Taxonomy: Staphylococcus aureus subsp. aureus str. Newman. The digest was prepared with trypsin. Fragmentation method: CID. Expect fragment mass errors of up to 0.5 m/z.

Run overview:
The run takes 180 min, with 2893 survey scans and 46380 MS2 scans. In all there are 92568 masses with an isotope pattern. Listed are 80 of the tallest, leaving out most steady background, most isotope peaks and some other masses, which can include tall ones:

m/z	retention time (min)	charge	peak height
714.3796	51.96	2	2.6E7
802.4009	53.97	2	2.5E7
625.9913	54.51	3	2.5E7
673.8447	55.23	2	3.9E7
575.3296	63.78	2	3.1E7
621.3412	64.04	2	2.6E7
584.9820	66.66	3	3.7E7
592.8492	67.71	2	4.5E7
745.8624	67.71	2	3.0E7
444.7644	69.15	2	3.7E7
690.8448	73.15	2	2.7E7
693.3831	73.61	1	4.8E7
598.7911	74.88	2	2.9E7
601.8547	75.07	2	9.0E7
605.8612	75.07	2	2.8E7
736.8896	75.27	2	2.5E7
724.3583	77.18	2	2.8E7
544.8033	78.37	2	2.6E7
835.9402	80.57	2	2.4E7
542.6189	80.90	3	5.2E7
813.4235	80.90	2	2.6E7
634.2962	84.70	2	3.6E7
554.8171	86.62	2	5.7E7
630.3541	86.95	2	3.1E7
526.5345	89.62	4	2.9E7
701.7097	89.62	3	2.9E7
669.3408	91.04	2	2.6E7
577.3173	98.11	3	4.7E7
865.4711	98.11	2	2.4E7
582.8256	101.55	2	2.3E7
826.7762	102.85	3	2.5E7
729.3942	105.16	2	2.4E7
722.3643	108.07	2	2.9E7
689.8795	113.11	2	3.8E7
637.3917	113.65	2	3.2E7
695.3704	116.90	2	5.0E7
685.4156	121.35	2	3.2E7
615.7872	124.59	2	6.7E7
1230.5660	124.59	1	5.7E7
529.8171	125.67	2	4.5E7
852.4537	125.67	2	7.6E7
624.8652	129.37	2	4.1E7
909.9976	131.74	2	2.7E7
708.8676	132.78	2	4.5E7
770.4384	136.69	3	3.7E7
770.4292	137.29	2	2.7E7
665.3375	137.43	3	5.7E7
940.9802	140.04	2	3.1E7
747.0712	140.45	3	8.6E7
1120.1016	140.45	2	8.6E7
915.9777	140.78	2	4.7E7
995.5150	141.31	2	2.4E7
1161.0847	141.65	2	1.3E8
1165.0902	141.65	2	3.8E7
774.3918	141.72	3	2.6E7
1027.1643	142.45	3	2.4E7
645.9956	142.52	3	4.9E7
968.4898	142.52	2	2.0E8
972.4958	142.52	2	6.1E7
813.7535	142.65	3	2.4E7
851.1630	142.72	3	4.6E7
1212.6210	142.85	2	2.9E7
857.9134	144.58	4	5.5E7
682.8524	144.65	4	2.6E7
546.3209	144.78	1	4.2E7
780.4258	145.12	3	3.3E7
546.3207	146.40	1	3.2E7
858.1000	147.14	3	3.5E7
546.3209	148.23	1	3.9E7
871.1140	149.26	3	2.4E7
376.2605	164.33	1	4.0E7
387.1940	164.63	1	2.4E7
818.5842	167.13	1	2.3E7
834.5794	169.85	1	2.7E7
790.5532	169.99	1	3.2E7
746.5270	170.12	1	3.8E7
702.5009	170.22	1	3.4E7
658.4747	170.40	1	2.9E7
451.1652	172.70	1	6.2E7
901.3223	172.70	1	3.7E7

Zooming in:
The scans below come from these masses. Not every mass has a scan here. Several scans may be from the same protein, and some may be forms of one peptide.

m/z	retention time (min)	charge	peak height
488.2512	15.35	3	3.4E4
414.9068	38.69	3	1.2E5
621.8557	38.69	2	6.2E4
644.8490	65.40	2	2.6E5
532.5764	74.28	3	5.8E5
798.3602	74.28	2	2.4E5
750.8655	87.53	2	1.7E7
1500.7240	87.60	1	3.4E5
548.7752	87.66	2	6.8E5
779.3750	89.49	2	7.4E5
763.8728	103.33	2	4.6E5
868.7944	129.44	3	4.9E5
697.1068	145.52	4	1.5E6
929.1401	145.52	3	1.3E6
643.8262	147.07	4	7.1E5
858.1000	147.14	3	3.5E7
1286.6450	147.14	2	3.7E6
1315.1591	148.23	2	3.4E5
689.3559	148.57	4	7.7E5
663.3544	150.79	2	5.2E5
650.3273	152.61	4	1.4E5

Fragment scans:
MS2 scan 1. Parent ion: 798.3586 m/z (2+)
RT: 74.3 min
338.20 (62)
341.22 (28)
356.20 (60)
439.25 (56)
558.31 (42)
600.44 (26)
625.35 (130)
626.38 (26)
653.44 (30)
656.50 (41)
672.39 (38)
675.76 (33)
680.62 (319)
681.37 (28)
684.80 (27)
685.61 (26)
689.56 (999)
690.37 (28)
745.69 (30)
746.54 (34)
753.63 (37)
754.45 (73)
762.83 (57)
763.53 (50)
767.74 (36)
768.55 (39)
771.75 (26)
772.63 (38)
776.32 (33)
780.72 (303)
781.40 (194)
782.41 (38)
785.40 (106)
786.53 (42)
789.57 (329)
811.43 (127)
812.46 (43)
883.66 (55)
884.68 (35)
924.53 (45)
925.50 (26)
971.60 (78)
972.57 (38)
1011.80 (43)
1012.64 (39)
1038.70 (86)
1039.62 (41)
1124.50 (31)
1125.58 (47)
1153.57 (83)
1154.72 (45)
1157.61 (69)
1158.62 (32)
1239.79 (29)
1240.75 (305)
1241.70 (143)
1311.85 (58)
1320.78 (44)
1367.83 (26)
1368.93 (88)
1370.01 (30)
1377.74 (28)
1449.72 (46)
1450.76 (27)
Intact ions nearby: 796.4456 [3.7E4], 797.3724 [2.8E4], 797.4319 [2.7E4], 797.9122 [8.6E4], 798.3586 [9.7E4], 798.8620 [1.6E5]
Fragment matches:
  439.25 y3 +YEK
  625.35 y4 +W
  754.45 y5 +E
  811.43 y6 +G
  924.53 y7 +L
  1038.70 y8 +N
  1153.57 y9 +D
  1240.75 y10 +S
  1377.74 y11 +H
  689.56 y11^2+
  356.20 b3 +AFH
  558.31 b5 +SD
  672.39 b6 +N
  785.40 b7 +L
  971.60 b9 +GE
  1157.61 b10 +W
  1320.78 b11 +Y
  1449.72 b12 +E
  680.62 y11-18^2+
  338.20 b3-18
  789.57 parent-18^2+
  626.38 y4 isotope
  786.53 b7 isotope
  812.46 y6 isotope
  925.50 y7 isotope
  972.57 b9 isotope
  1039.62 y8 isotope
  1154.72 y9 isotope
  1158.62 b10 isotope
  1241.70 y10 isotope
  1450.76 b12 isotope
Sequence: AFHSDNLGEWYEK - 0.99

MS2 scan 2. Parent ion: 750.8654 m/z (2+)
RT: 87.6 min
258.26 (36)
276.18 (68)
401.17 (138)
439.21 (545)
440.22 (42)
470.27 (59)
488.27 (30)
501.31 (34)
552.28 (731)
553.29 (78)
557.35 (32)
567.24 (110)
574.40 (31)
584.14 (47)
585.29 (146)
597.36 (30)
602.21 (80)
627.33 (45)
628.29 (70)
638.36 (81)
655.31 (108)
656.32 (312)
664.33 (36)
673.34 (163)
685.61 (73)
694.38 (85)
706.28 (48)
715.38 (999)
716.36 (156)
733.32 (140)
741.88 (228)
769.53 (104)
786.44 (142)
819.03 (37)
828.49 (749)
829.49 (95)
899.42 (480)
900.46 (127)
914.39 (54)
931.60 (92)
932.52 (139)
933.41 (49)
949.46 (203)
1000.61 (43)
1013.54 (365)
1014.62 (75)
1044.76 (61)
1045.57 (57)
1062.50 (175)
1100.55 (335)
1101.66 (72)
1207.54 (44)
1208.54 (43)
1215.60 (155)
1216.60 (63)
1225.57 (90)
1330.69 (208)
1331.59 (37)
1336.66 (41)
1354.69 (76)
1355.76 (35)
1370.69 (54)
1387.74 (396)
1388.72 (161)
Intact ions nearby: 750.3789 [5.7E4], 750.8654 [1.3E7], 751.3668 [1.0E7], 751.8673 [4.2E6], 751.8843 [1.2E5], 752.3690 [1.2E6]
Fragment matches:
  276.18 y2 +EK
  439.21 y3 +Y
  552.28 y4 +L
  715.38 y5 +Y
  828.49 y6 +L
  899.42 y7 +A
  1013.54 y8 +N
  1100.55 y9 +S
  1215.60 y10 +D
  1330.69 y11 +D
  1387.74 y12 +G
  694.38 y12^2+
  401.17 b4
  488.27 b5 +S
  602.21 b6 +N
  673.34 b7 +A
  786.44 b8 +L
  949.46 b9 +Y
  1062.50 b10 +L
  1225.57 b11 +Y
  1354.69 b12 +E
  1370.69 y12-17
  470.27 b5-18
  585.29 b6-17
  655.31 b7-18
  1207.54 b11-18
  1336.66 b12-18
  741.88 parent-18^2+
  440.22 y3 isotope
  553.29 y4 isotope
  716.36 y5 isotope
  829.49 y6 isotope
  900.46 y7 isotope
  1014.62 y8 isotope
  1101.66 y9 isotope
  1216.60 y10 isotope
  1331.59 y11 isotope
  1355.76 b12 isotope
  1388.72 y12 isotope
Sequence: IGDDSNALYLYEK - 0.99

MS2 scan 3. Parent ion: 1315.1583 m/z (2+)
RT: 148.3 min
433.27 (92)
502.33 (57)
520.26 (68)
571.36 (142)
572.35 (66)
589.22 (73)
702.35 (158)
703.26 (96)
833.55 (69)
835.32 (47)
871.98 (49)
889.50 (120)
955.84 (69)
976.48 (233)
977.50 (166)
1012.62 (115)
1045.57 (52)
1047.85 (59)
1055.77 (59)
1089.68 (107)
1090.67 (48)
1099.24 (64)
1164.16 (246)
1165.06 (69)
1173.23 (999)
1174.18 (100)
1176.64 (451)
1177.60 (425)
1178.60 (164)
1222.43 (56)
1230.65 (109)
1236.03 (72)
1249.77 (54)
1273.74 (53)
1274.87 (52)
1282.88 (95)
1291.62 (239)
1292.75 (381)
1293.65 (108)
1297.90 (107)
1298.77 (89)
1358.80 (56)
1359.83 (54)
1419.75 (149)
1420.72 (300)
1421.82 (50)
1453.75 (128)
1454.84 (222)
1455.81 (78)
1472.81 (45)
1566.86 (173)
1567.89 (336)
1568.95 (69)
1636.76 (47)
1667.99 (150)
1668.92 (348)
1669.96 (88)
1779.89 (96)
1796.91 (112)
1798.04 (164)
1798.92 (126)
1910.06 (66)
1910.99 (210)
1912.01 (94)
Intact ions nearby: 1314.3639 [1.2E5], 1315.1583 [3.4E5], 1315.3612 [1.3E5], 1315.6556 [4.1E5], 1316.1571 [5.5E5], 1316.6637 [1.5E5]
Fragment matches:
  889.50 y7
  976.48 y8 +S
  1089.68 y9 +L
  1176.64 y10 +S
  1291.62 y11 +D
  1419.75 y12 +K
  1566.86 y13 +F
  1667.99 y14 +T
  1796.91 y15 +E
  1910.06 y16 +L
  1055.77 y18^2+ +SI
  1099.24 y19^2+ +S
  433.27 b3 +(+57.02)-IDF
  520.26 b4 +S
  833.55 b7 +SIL
  1453.75 b12
  1273.74 y11-18
  1779.89 y15-17
  502.33 b4-18
  589.22 b5-18
  702.35 b6-18
  1045.57 b9-18
  1636.76 b14-17
  977.50 y8 isotope
  1090.67 y9 isotope
  1274.87 y11-18 isotope
Sequence: (+57.02)-IDFSSILETFKDSLSQEQEVTR - 0.70; something unlisted - 0.30

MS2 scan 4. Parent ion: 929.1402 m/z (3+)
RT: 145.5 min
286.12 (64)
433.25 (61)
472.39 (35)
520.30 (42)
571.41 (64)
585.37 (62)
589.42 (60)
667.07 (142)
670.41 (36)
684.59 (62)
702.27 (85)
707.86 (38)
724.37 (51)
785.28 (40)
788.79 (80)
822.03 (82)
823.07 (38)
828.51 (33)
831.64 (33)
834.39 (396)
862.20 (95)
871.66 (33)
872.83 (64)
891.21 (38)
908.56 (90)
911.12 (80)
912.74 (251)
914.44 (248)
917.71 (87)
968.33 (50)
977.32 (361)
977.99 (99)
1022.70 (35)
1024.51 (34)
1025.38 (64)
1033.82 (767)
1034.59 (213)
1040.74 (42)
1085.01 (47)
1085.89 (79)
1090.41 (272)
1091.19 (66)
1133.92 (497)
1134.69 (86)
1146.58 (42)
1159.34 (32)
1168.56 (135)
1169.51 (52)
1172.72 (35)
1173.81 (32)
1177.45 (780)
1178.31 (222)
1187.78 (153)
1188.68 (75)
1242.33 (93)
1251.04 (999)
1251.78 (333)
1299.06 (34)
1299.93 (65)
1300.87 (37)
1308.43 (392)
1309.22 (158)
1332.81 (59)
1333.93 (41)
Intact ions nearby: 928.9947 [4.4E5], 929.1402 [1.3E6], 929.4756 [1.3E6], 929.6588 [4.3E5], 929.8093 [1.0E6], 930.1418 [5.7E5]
Fragment matches:
  917.71 y7
  1332.81 y11
  667.07 y11^2+
  724.37 y12^2+ +D
  788.79 y13^2+ +K
  912.74 y15^2+ +TF
  977.32 y16^2+ +E
  1033.82 y17^2+ +L
  1090.41 y18^2+ +I
  1133.92 y19^2+ +S
  1251.04 y21^2+ +FS
  834.39 y21^3+
  1308.43 y22^2+ +D
  286.12 b2 +(+57.02)-ID
  433.25 b3 +F
  520.30 b4 +S
  702.27 b6-18
  862.20 y14^2+ or b15-18^2+
  1177.45 y20^2+ or b20^2+
  1333.93 y11 isotope
Sequence: (+57.02)-IDFSSILETFKDSLSQEQEVTRR - 0.85; something unlisted - 0.15

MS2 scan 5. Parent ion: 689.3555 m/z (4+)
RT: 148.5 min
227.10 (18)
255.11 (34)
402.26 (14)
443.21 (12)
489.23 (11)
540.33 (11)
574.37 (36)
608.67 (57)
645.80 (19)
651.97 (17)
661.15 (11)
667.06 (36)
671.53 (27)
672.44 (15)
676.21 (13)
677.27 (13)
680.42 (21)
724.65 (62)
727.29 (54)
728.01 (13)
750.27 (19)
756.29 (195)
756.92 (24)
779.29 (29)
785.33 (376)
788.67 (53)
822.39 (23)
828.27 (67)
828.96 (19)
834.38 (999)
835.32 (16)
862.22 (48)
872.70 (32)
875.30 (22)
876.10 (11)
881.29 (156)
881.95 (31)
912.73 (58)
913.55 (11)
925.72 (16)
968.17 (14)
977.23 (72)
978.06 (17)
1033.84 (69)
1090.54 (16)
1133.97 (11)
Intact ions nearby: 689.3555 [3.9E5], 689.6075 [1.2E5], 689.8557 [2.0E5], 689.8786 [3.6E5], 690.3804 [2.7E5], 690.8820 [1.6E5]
Relative to scan 4, the neutral mass is about 31.01 Da lighter. Shared peaks include scan 4's y11^2+, y12^2+, y15^2+, y16^2+, y17^2+ and y21^3+. Moved by the same mass: that scan's b2 to 255.11.
Fragment matches:
  667.06 y11^2+
  724.65 y12^2+ +D
  862.22 y14^2+ +FK
  912.73 y15^2+ +T
  977.23 y16^2+ +E
  1033.84 y17^2+ +L
  727.29 y18^3+ +I
  756.29 y19^3+ +S
  785.33 y20^3+ +S
  834.38 y21^3+ +F
  872.70 y22^3+ +D
  255.11 b2 +(+26.02)-ID
Sequence: (+26.02)-IDFSSILETFKDSLSQEQEVTRR - 0.80; something unlisted - 0.20

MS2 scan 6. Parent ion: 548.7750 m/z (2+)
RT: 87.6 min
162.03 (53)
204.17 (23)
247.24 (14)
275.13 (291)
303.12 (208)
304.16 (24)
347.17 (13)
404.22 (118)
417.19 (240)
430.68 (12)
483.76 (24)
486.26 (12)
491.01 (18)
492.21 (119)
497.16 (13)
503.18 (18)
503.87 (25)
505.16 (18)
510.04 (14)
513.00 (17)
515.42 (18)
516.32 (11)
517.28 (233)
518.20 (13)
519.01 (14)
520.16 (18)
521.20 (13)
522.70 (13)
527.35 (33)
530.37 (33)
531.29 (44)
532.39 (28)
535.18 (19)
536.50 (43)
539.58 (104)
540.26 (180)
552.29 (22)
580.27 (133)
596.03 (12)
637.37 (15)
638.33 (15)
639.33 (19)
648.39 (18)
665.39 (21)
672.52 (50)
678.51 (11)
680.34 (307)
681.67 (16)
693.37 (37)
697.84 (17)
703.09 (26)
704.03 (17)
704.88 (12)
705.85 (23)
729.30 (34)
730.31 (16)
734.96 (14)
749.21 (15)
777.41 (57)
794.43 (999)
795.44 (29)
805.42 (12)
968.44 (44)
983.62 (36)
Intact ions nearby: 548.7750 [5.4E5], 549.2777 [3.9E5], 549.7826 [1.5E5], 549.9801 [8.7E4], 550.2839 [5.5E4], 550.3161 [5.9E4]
Fragment matches: nothing assigned
Sequence: unknown

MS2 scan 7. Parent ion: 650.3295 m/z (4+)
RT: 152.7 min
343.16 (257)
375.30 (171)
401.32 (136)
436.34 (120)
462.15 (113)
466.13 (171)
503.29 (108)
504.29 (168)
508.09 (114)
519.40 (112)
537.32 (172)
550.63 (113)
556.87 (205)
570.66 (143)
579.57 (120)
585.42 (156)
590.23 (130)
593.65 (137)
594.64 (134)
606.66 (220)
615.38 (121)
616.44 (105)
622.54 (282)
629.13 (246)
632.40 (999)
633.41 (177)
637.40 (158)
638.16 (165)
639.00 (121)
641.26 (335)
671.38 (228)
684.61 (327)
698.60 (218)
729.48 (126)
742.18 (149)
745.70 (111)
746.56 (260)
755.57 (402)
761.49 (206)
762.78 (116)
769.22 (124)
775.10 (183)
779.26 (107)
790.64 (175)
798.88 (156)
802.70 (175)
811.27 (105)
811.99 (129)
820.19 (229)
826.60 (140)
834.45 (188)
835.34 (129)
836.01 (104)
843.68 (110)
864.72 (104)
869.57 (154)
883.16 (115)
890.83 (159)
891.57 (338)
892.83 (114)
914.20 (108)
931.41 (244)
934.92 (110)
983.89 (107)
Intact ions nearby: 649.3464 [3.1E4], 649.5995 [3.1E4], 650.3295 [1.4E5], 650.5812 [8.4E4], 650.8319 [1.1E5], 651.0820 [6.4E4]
Fragment matches: nothing assigned
Sequence: no reliable match

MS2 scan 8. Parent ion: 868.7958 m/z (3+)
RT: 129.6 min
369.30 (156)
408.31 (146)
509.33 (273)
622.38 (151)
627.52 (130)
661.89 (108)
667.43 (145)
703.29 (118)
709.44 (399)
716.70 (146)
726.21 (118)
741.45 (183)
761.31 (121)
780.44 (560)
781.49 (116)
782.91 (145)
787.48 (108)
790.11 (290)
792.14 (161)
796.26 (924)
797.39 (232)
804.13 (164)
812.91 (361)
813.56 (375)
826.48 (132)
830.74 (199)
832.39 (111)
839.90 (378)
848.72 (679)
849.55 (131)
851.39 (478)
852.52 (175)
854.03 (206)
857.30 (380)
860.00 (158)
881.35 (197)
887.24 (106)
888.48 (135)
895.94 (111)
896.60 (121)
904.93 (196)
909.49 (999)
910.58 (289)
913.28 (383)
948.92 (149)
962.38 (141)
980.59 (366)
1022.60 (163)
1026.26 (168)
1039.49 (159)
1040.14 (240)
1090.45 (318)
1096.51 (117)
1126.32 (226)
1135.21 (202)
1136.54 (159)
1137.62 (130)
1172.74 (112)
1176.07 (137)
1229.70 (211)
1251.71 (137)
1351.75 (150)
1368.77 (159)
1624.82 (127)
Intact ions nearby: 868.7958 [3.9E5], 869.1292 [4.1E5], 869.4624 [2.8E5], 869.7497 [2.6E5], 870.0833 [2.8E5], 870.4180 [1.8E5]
Fragment matches: nothing assigned
Sequence: no peptide assigned

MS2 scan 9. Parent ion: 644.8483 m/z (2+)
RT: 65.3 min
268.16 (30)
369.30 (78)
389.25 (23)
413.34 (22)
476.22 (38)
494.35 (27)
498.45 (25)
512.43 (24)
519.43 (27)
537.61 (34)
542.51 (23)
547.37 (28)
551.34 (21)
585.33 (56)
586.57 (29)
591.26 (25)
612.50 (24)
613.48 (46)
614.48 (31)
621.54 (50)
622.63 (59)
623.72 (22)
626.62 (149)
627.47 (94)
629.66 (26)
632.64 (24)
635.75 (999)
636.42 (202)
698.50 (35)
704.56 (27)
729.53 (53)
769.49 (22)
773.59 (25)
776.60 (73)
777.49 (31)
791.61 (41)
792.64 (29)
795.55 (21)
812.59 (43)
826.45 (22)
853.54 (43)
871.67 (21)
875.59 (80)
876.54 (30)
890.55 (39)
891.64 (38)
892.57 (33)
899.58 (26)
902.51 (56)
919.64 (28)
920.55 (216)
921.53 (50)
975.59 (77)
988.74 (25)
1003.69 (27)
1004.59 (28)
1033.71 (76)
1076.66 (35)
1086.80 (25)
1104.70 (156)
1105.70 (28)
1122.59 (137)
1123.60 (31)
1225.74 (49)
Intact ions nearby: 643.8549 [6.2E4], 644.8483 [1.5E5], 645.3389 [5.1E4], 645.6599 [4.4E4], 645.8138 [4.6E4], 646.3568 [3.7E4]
Fragment matches:
  369.30 y3 +IAR(+10.01)
  498.45 y4 +E
  585.33 y5 +S
  698.50 y6 +L
  812.59 y7 +N
  975.59 y8 +Y
  1122.59 y9 +F
  704.56 b5
  791.61 b6 +S
  920.55 b7 +E
  1033.71 b8 +I
  1104.70 b9 +A
  795.55 y7-17
  902.51 b7-18
  1076.66 a9
  635.75 parent-18^2+
  921.53 b7 isotope
  1123.60 y9 isotope
Sequence: R(+10.01)FYNLSEIAR(+10.01) - 0.99

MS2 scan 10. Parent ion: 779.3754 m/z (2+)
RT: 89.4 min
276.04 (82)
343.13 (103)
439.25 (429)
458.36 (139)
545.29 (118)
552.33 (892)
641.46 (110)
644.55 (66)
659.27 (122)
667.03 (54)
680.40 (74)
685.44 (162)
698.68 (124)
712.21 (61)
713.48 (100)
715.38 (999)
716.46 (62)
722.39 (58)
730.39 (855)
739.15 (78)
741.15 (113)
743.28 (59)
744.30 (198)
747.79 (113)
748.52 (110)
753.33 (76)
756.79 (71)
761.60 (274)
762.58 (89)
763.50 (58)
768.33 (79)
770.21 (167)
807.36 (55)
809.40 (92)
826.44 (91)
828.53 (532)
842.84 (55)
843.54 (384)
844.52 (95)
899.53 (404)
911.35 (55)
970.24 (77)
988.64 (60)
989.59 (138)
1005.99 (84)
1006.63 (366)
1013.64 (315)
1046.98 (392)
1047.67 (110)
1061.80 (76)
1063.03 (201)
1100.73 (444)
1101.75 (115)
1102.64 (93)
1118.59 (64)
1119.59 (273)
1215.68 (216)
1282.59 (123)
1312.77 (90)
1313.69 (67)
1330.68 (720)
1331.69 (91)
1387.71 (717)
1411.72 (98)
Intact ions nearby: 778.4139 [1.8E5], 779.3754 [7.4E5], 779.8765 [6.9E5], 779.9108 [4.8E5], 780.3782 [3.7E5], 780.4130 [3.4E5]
Compared with scan 2, the neutral mass is about 57.02 Da heavier. Recurring here: scan 2's y5, y6, y7, y8, y9, y10, y11 and y12. Shifted by that mass: that scan's b4 to 458.36, b5 to 545.29, b6 to 659.27, b7 to 730.39, b8 to 843.54.
Fragment matches:
  439.25 y3 +YEK
  552.33 y4 +L
  715.38 y5 +Y
  828.53 y6 +L
  899.53 y7 +A
  1013.64 y8 +N
  1100.73 y9 +S
  1215.68 y10 +D
  1330.68 y11 +D
  1387.71 y12 +G
  343.13 b3 +(+57.02)-IGD
  458.36 b4 +D
  545.29 b5 +S
  659.27 b6 +N
  730.39 b7 +A
  843.54 b8 +L
  1006.63 b9 +Y
  1119.59 b10 +L
  1282.59 b11 +Y
  1411.72 b12 +E
  1312.77 y11-18
  685.44 y12-18^2+
  712.21 b7-18
  826.44 b8-17
  988.64 b9-18
  716.46 y5 isotope
  844.52 b8 isotope
  1101.75 y9 isotope
  1331.69 y11 isotope
Sequence: (+57.02)-IGDDSNALYLYEK - 0.70; something unlisted - 0.30

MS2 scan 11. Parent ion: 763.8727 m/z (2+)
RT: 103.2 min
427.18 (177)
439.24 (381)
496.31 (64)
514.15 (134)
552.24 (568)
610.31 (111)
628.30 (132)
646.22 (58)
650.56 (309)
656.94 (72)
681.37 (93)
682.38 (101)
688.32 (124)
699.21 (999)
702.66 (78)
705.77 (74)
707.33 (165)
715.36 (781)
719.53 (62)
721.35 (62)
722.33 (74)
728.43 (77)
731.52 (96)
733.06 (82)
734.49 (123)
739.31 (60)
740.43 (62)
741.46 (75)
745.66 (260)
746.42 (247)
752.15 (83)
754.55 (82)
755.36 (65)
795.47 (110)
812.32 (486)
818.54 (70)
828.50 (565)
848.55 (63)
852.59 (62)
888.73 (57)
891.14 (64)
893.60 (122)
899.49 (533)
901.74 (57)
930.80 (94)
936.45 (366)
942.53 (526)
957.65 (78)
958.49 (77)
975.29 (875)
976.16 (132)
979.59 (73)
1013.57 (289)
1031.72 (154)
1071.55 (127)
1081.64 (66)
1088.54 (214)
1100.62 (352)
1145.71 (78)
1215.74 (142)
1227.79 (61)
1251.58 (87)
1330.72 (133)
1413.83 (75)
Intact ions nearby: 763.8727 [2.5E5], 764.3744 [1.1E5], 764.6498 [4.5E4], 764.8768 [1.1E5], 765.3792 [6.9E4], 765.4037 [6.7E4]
Fragment matches: nothing assigned
Sequence: no peptide assigned

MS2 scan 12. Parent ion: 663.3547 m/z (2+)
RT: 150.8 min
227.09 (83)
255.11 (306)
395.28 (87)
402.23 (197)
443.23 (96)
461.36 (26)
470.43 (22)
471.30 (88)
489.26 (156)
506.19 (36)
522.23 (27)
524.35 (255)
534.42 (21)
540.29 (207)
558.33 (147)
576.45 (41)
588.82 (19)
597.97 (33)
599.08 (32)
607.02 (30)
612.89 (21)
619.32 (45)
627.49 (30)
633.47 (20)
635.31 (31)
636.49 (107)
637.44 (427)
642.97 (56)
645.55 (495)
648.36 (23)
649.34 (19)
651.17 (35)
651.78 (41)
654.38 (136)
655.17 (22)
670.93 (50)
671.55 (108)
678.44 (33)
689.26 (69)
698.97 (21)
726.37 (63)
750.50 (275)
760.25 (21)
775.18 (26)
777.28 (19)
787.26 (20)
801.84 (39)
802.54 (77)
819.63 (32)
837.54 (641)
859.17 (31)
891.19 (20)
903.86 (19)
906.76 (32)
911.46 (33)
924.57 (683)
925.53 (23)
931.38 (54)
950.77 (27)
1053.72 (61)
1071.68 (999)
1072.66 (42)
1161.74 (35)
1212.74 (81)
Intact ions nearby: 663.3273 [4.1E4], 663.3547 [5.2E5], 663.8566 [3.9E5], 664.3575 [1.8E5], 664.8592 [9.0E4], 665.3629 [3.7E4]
Fragment matches: nothing assigned
Sequence: no peptide assigned

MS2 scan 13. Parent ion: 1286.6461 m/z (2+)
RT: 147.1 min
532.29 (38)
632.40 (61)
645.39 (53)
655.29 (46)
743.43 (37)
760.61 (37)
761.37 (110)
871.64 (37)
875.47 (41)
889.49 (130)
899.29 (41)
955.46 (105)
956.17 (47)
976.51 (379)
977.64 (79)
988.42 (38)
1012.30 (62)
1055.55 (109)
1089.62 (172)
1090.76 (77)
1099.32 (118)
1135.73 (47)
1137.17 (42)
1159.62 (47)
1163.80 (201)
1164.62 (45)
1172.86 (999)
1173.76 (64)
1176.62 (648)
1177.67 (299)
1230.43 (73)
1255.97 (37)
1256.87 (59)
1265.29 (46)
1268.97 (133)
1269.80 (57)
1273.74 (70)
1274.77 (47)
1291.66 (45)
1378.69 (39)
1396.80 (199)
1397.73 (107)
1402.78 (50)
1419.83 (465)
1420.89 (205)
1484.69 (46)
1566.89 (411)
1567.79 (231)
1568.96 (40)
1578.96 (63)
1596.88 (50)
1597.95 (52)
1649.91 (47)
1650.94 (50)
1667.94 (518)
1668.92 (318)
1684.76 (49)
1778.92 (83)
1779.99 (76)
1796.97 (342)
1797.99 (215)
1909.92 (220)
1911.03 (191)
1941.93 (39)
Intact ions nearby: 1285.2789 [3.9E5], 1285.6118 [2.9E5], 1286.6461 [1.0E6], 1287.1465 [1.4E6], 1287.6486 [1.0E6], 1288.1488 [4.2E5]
Fragment matches:
  632.40 y5
  761.37 y6 +E
  889.49 y7 +Q
  976.51 y8 +S
  1089.62 y9 +L
  1176.62 y10 +S
  1291.66 y11 +D
  1419.83 y12 +K
  1566.89 y13 +F
  1667.94 y14 +T
  1796.97 y15 +E
  1909.92 y16 +L
  955.46 y16^2+
  1012.30 y17^2+ +I
  1055.55 y18^2+ +S
  1099.32 y19^2+ +S
  1172.86 y20^2+ +F
  1396.80 b12
  1596.88 b14 +SL
  743.43 y6-18
  1159.62 y10-17
  1273.74 y11-18
  1402.78 y12-17
  1649.91 y14-18
  1778.92 y15-18
  1163.80 y20-18^2+
  532.29 b5-18
  645.39 b6-18
  988.42 b9-18
  1135.73 b10-18
  1378.69 b12-18
  1578.96 b14-18
  977.64 y8 isotope
  1090.76 y9 isotope
  1177.67 y10 isotope
  1274.77 y11-18 isotope
  1397.73 b12 isotope
  1420.89 y12 isotope
  1567.79 y13 isotope
  1597.95 b14 isotope
  1668.92 y14 isotope
  1797.99 y15 isotope
  1911.03 y16 isotope
Sequence: IDFSSILETFKDSLSQEQEVTR - 0.99

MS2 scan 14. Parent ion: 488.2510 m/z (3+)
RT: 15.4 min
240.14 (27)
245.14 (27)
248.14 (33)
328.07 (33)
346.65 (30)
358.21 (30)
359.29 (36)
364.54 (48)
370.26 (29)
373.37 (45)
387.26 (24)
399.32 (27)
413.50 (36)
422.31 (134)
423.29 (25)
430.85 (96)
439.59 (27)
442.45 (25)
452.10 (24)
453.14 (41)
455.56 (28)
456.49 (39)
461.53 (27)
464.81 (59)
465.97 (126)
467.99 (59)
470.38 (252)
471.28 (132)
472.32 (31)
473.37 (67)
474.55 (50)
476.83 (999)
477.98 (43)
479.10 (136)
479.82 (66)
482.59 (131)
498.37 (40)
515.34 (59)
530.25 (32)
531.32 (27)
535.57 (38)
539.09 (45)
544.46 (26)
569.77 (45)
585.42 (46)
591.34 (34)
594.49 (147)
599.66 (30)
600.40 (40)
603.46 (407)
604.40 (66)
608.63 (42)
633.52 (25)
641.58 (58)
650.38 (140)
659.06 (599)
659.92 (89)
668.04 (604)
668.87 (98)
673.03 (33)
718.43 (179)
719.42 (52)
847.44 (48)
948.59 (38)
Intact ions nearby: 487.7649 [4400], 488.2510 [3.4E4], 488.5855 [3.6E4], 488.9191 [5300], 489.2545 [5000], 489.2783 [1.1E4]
Fragment matches:
  248.14 y2 +TK
  718.43 y6
  847.44 y7 +E
  948.59 y8 +T
  668.04 y11^2+ +EEK
  387.26 b3 +KEE
  515.34 b4 +K
  430.85 b7^2+ +TED
  659.06 b11^2+
  585.42 y5-18
  465.97 y8-18^2+
  594.49 y10-18^2+
  603.46 y5 or y10^2+
  482.59 parent-18^3+
  719.42 y6 isotope
Sequence: KEEKTEDINQTK - 0.99

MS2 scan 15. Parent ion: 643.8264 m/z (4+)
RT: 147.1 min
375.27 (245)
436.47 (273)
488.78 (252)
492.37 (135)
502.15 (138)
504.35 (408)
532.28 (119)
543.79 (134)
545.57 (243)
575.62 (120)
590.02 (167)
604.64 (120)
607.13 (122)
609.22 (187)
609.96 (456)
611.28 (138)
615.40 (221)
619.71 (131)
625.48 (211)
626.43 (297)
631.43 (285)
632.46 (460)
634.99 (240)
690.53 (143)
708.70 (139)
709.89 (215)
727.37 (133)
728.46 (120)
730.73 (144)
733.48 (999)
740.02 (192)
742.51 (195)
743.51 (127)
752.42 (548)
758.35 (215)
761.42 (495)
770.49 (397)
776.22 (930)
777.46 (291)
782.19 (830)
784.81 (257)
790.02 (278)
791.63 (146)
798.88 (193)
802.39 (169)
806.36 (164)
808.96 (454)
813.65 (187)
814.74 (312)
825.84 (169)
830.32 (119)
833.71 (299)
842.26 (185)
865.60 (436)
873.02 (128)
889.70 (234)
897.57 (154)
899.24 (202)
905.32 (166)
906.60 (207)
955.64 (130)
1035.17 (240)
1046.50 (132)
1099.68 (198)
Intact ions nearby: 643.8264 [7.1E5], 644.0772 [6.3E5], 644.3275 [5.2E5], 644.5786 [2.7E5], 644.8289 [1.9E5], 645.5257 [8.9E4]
Same neutral mass as scan 13, at another charge and at about the same time. Recurring here: scan 13's y5, y6 and y16^2+.
Fragment matches:
  375.27 y3 +VTR
  504.35 y4 +E
  632.46 y5 +Q
  761.42 y6 +E
  545.57 y9^2+ +LSQ
  899.24 y15^2+
  955.64 y16^2+ +L
  782.19 y20^3+
  742.51 b13^2+
  798.88 b14^2+ +L
  906.60 b16^2+ +SQ
  1035.17 b18^2+ +EQ
  615.40 y5-17
  532.28 b5-18
  733.48 y19^3+ or b13-18^2+
  776.22 b7 or y20-18^3+
Sequence: IDFSSILETFKDSLSQEQEVTR - 0.99

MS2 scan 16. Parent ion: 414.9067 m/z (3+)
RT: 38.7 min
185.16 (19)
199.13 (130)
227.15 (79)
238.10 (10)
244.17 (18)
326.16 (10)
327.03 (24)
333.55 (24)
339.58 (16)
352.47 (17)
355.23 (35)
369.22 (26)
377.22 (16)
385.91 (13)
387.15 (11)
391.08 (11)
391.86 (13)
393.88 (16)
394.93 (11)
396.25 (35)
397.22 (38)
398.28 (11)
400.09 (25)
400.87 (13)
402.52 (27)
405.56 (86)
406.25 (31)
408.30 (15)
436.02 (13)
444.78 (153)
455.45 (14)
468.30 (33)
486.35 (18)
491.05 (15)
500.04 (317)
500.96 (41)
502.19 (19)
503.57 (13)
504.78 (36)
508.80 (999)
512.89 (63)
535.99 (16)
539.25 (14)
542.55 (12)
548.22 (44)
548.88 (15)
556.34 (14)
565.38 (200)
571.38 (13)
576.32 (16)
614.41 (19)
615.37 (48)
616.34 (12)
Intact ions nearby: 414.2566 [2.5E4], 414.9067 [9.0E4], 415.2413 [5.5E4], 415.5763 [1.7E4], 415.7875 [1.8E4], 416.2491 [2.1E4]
Fragment matches:
  444.78 y8^2+
  508.80 y9^2+ +Q
  565.38 y10^2+ +I
  227.15 b2 +II
  355.23 b3 +Q
  500.04 y9-18^2+
  199.13 a2
Sequence: IIQALKDQADK - 0.99

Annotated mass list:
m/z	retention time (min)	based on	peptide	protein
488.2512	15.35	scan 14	KEEKTEDINQTK	Uncharacterized protein (A0A380EGC0)
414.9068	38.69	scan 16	IIQALKDQADK	rocD2
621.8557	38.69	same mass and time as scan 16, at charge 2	IIQALKDQADK	rocD2
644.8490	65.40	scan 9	R(+10.01)FYNLSEIAR(+10.01)	ftnA
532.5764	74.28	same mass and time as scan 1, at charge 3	AFHSDNLGEWYEK	rocD2
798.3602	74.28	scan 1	AFHSDNLGEWYEK	rocD2
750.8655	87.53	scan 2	IGDDSNALYLYEK	ftnA
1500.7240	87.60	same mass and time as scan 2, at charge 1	IGDDSNALYLYEK	ftnA
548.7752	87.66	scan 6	unknown	-
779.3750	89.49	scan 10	(+57.02)-IGDDSNALYLYEK (uncertain)	ftnA, if the peptide is right
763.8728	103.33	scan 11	unknown	-
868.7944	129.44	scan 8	unknown	-
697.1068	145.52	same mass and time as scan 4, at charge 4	(+57.02)-IDFSSILETFKDSLSQEQEVTRR	ftnA
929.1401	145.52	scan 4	(+57.02)-IDFSSILETFKDSLSQEQEVTRR	ftnA
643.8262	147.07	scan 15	IDFSSILETFKDSLSQEQEVTR	ftnA
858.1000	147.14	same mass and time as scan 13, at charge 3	IDFSSILETFKDSLSQEQEVTR	ftnA
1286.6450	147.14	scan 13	IDFSSILETFKDSLSQEQEVTR	ftnA
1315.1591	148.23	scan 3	(+57.02)-IDFSSILETFKDSLSQEQEVTR (uncertain)	ftnA, if the peptide is right
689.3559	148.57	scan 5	(+26.02)-IDFSSILETFKDSLSQEQEVTRR (uncertain)	ftnA, if the peptide is right
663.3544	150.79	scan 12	unknown	-
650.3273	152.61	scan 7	unknown	-

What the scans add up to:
- Scans 1 and 16: 2 peptides of Ornithine aminotransferase 2 (rocD2, P60297). These scans cover residues 61-71 and 78-90 of its 396 residues.
- Scans 2, 4, 9, 13 and 15: 4 peptides of Bacterial non-heme ferritin (ftnA, Q99SZ3). These scans cover residues 78-109 and 144-156 of its 166 residues. Scans 3, 5 and 10 may belong here too.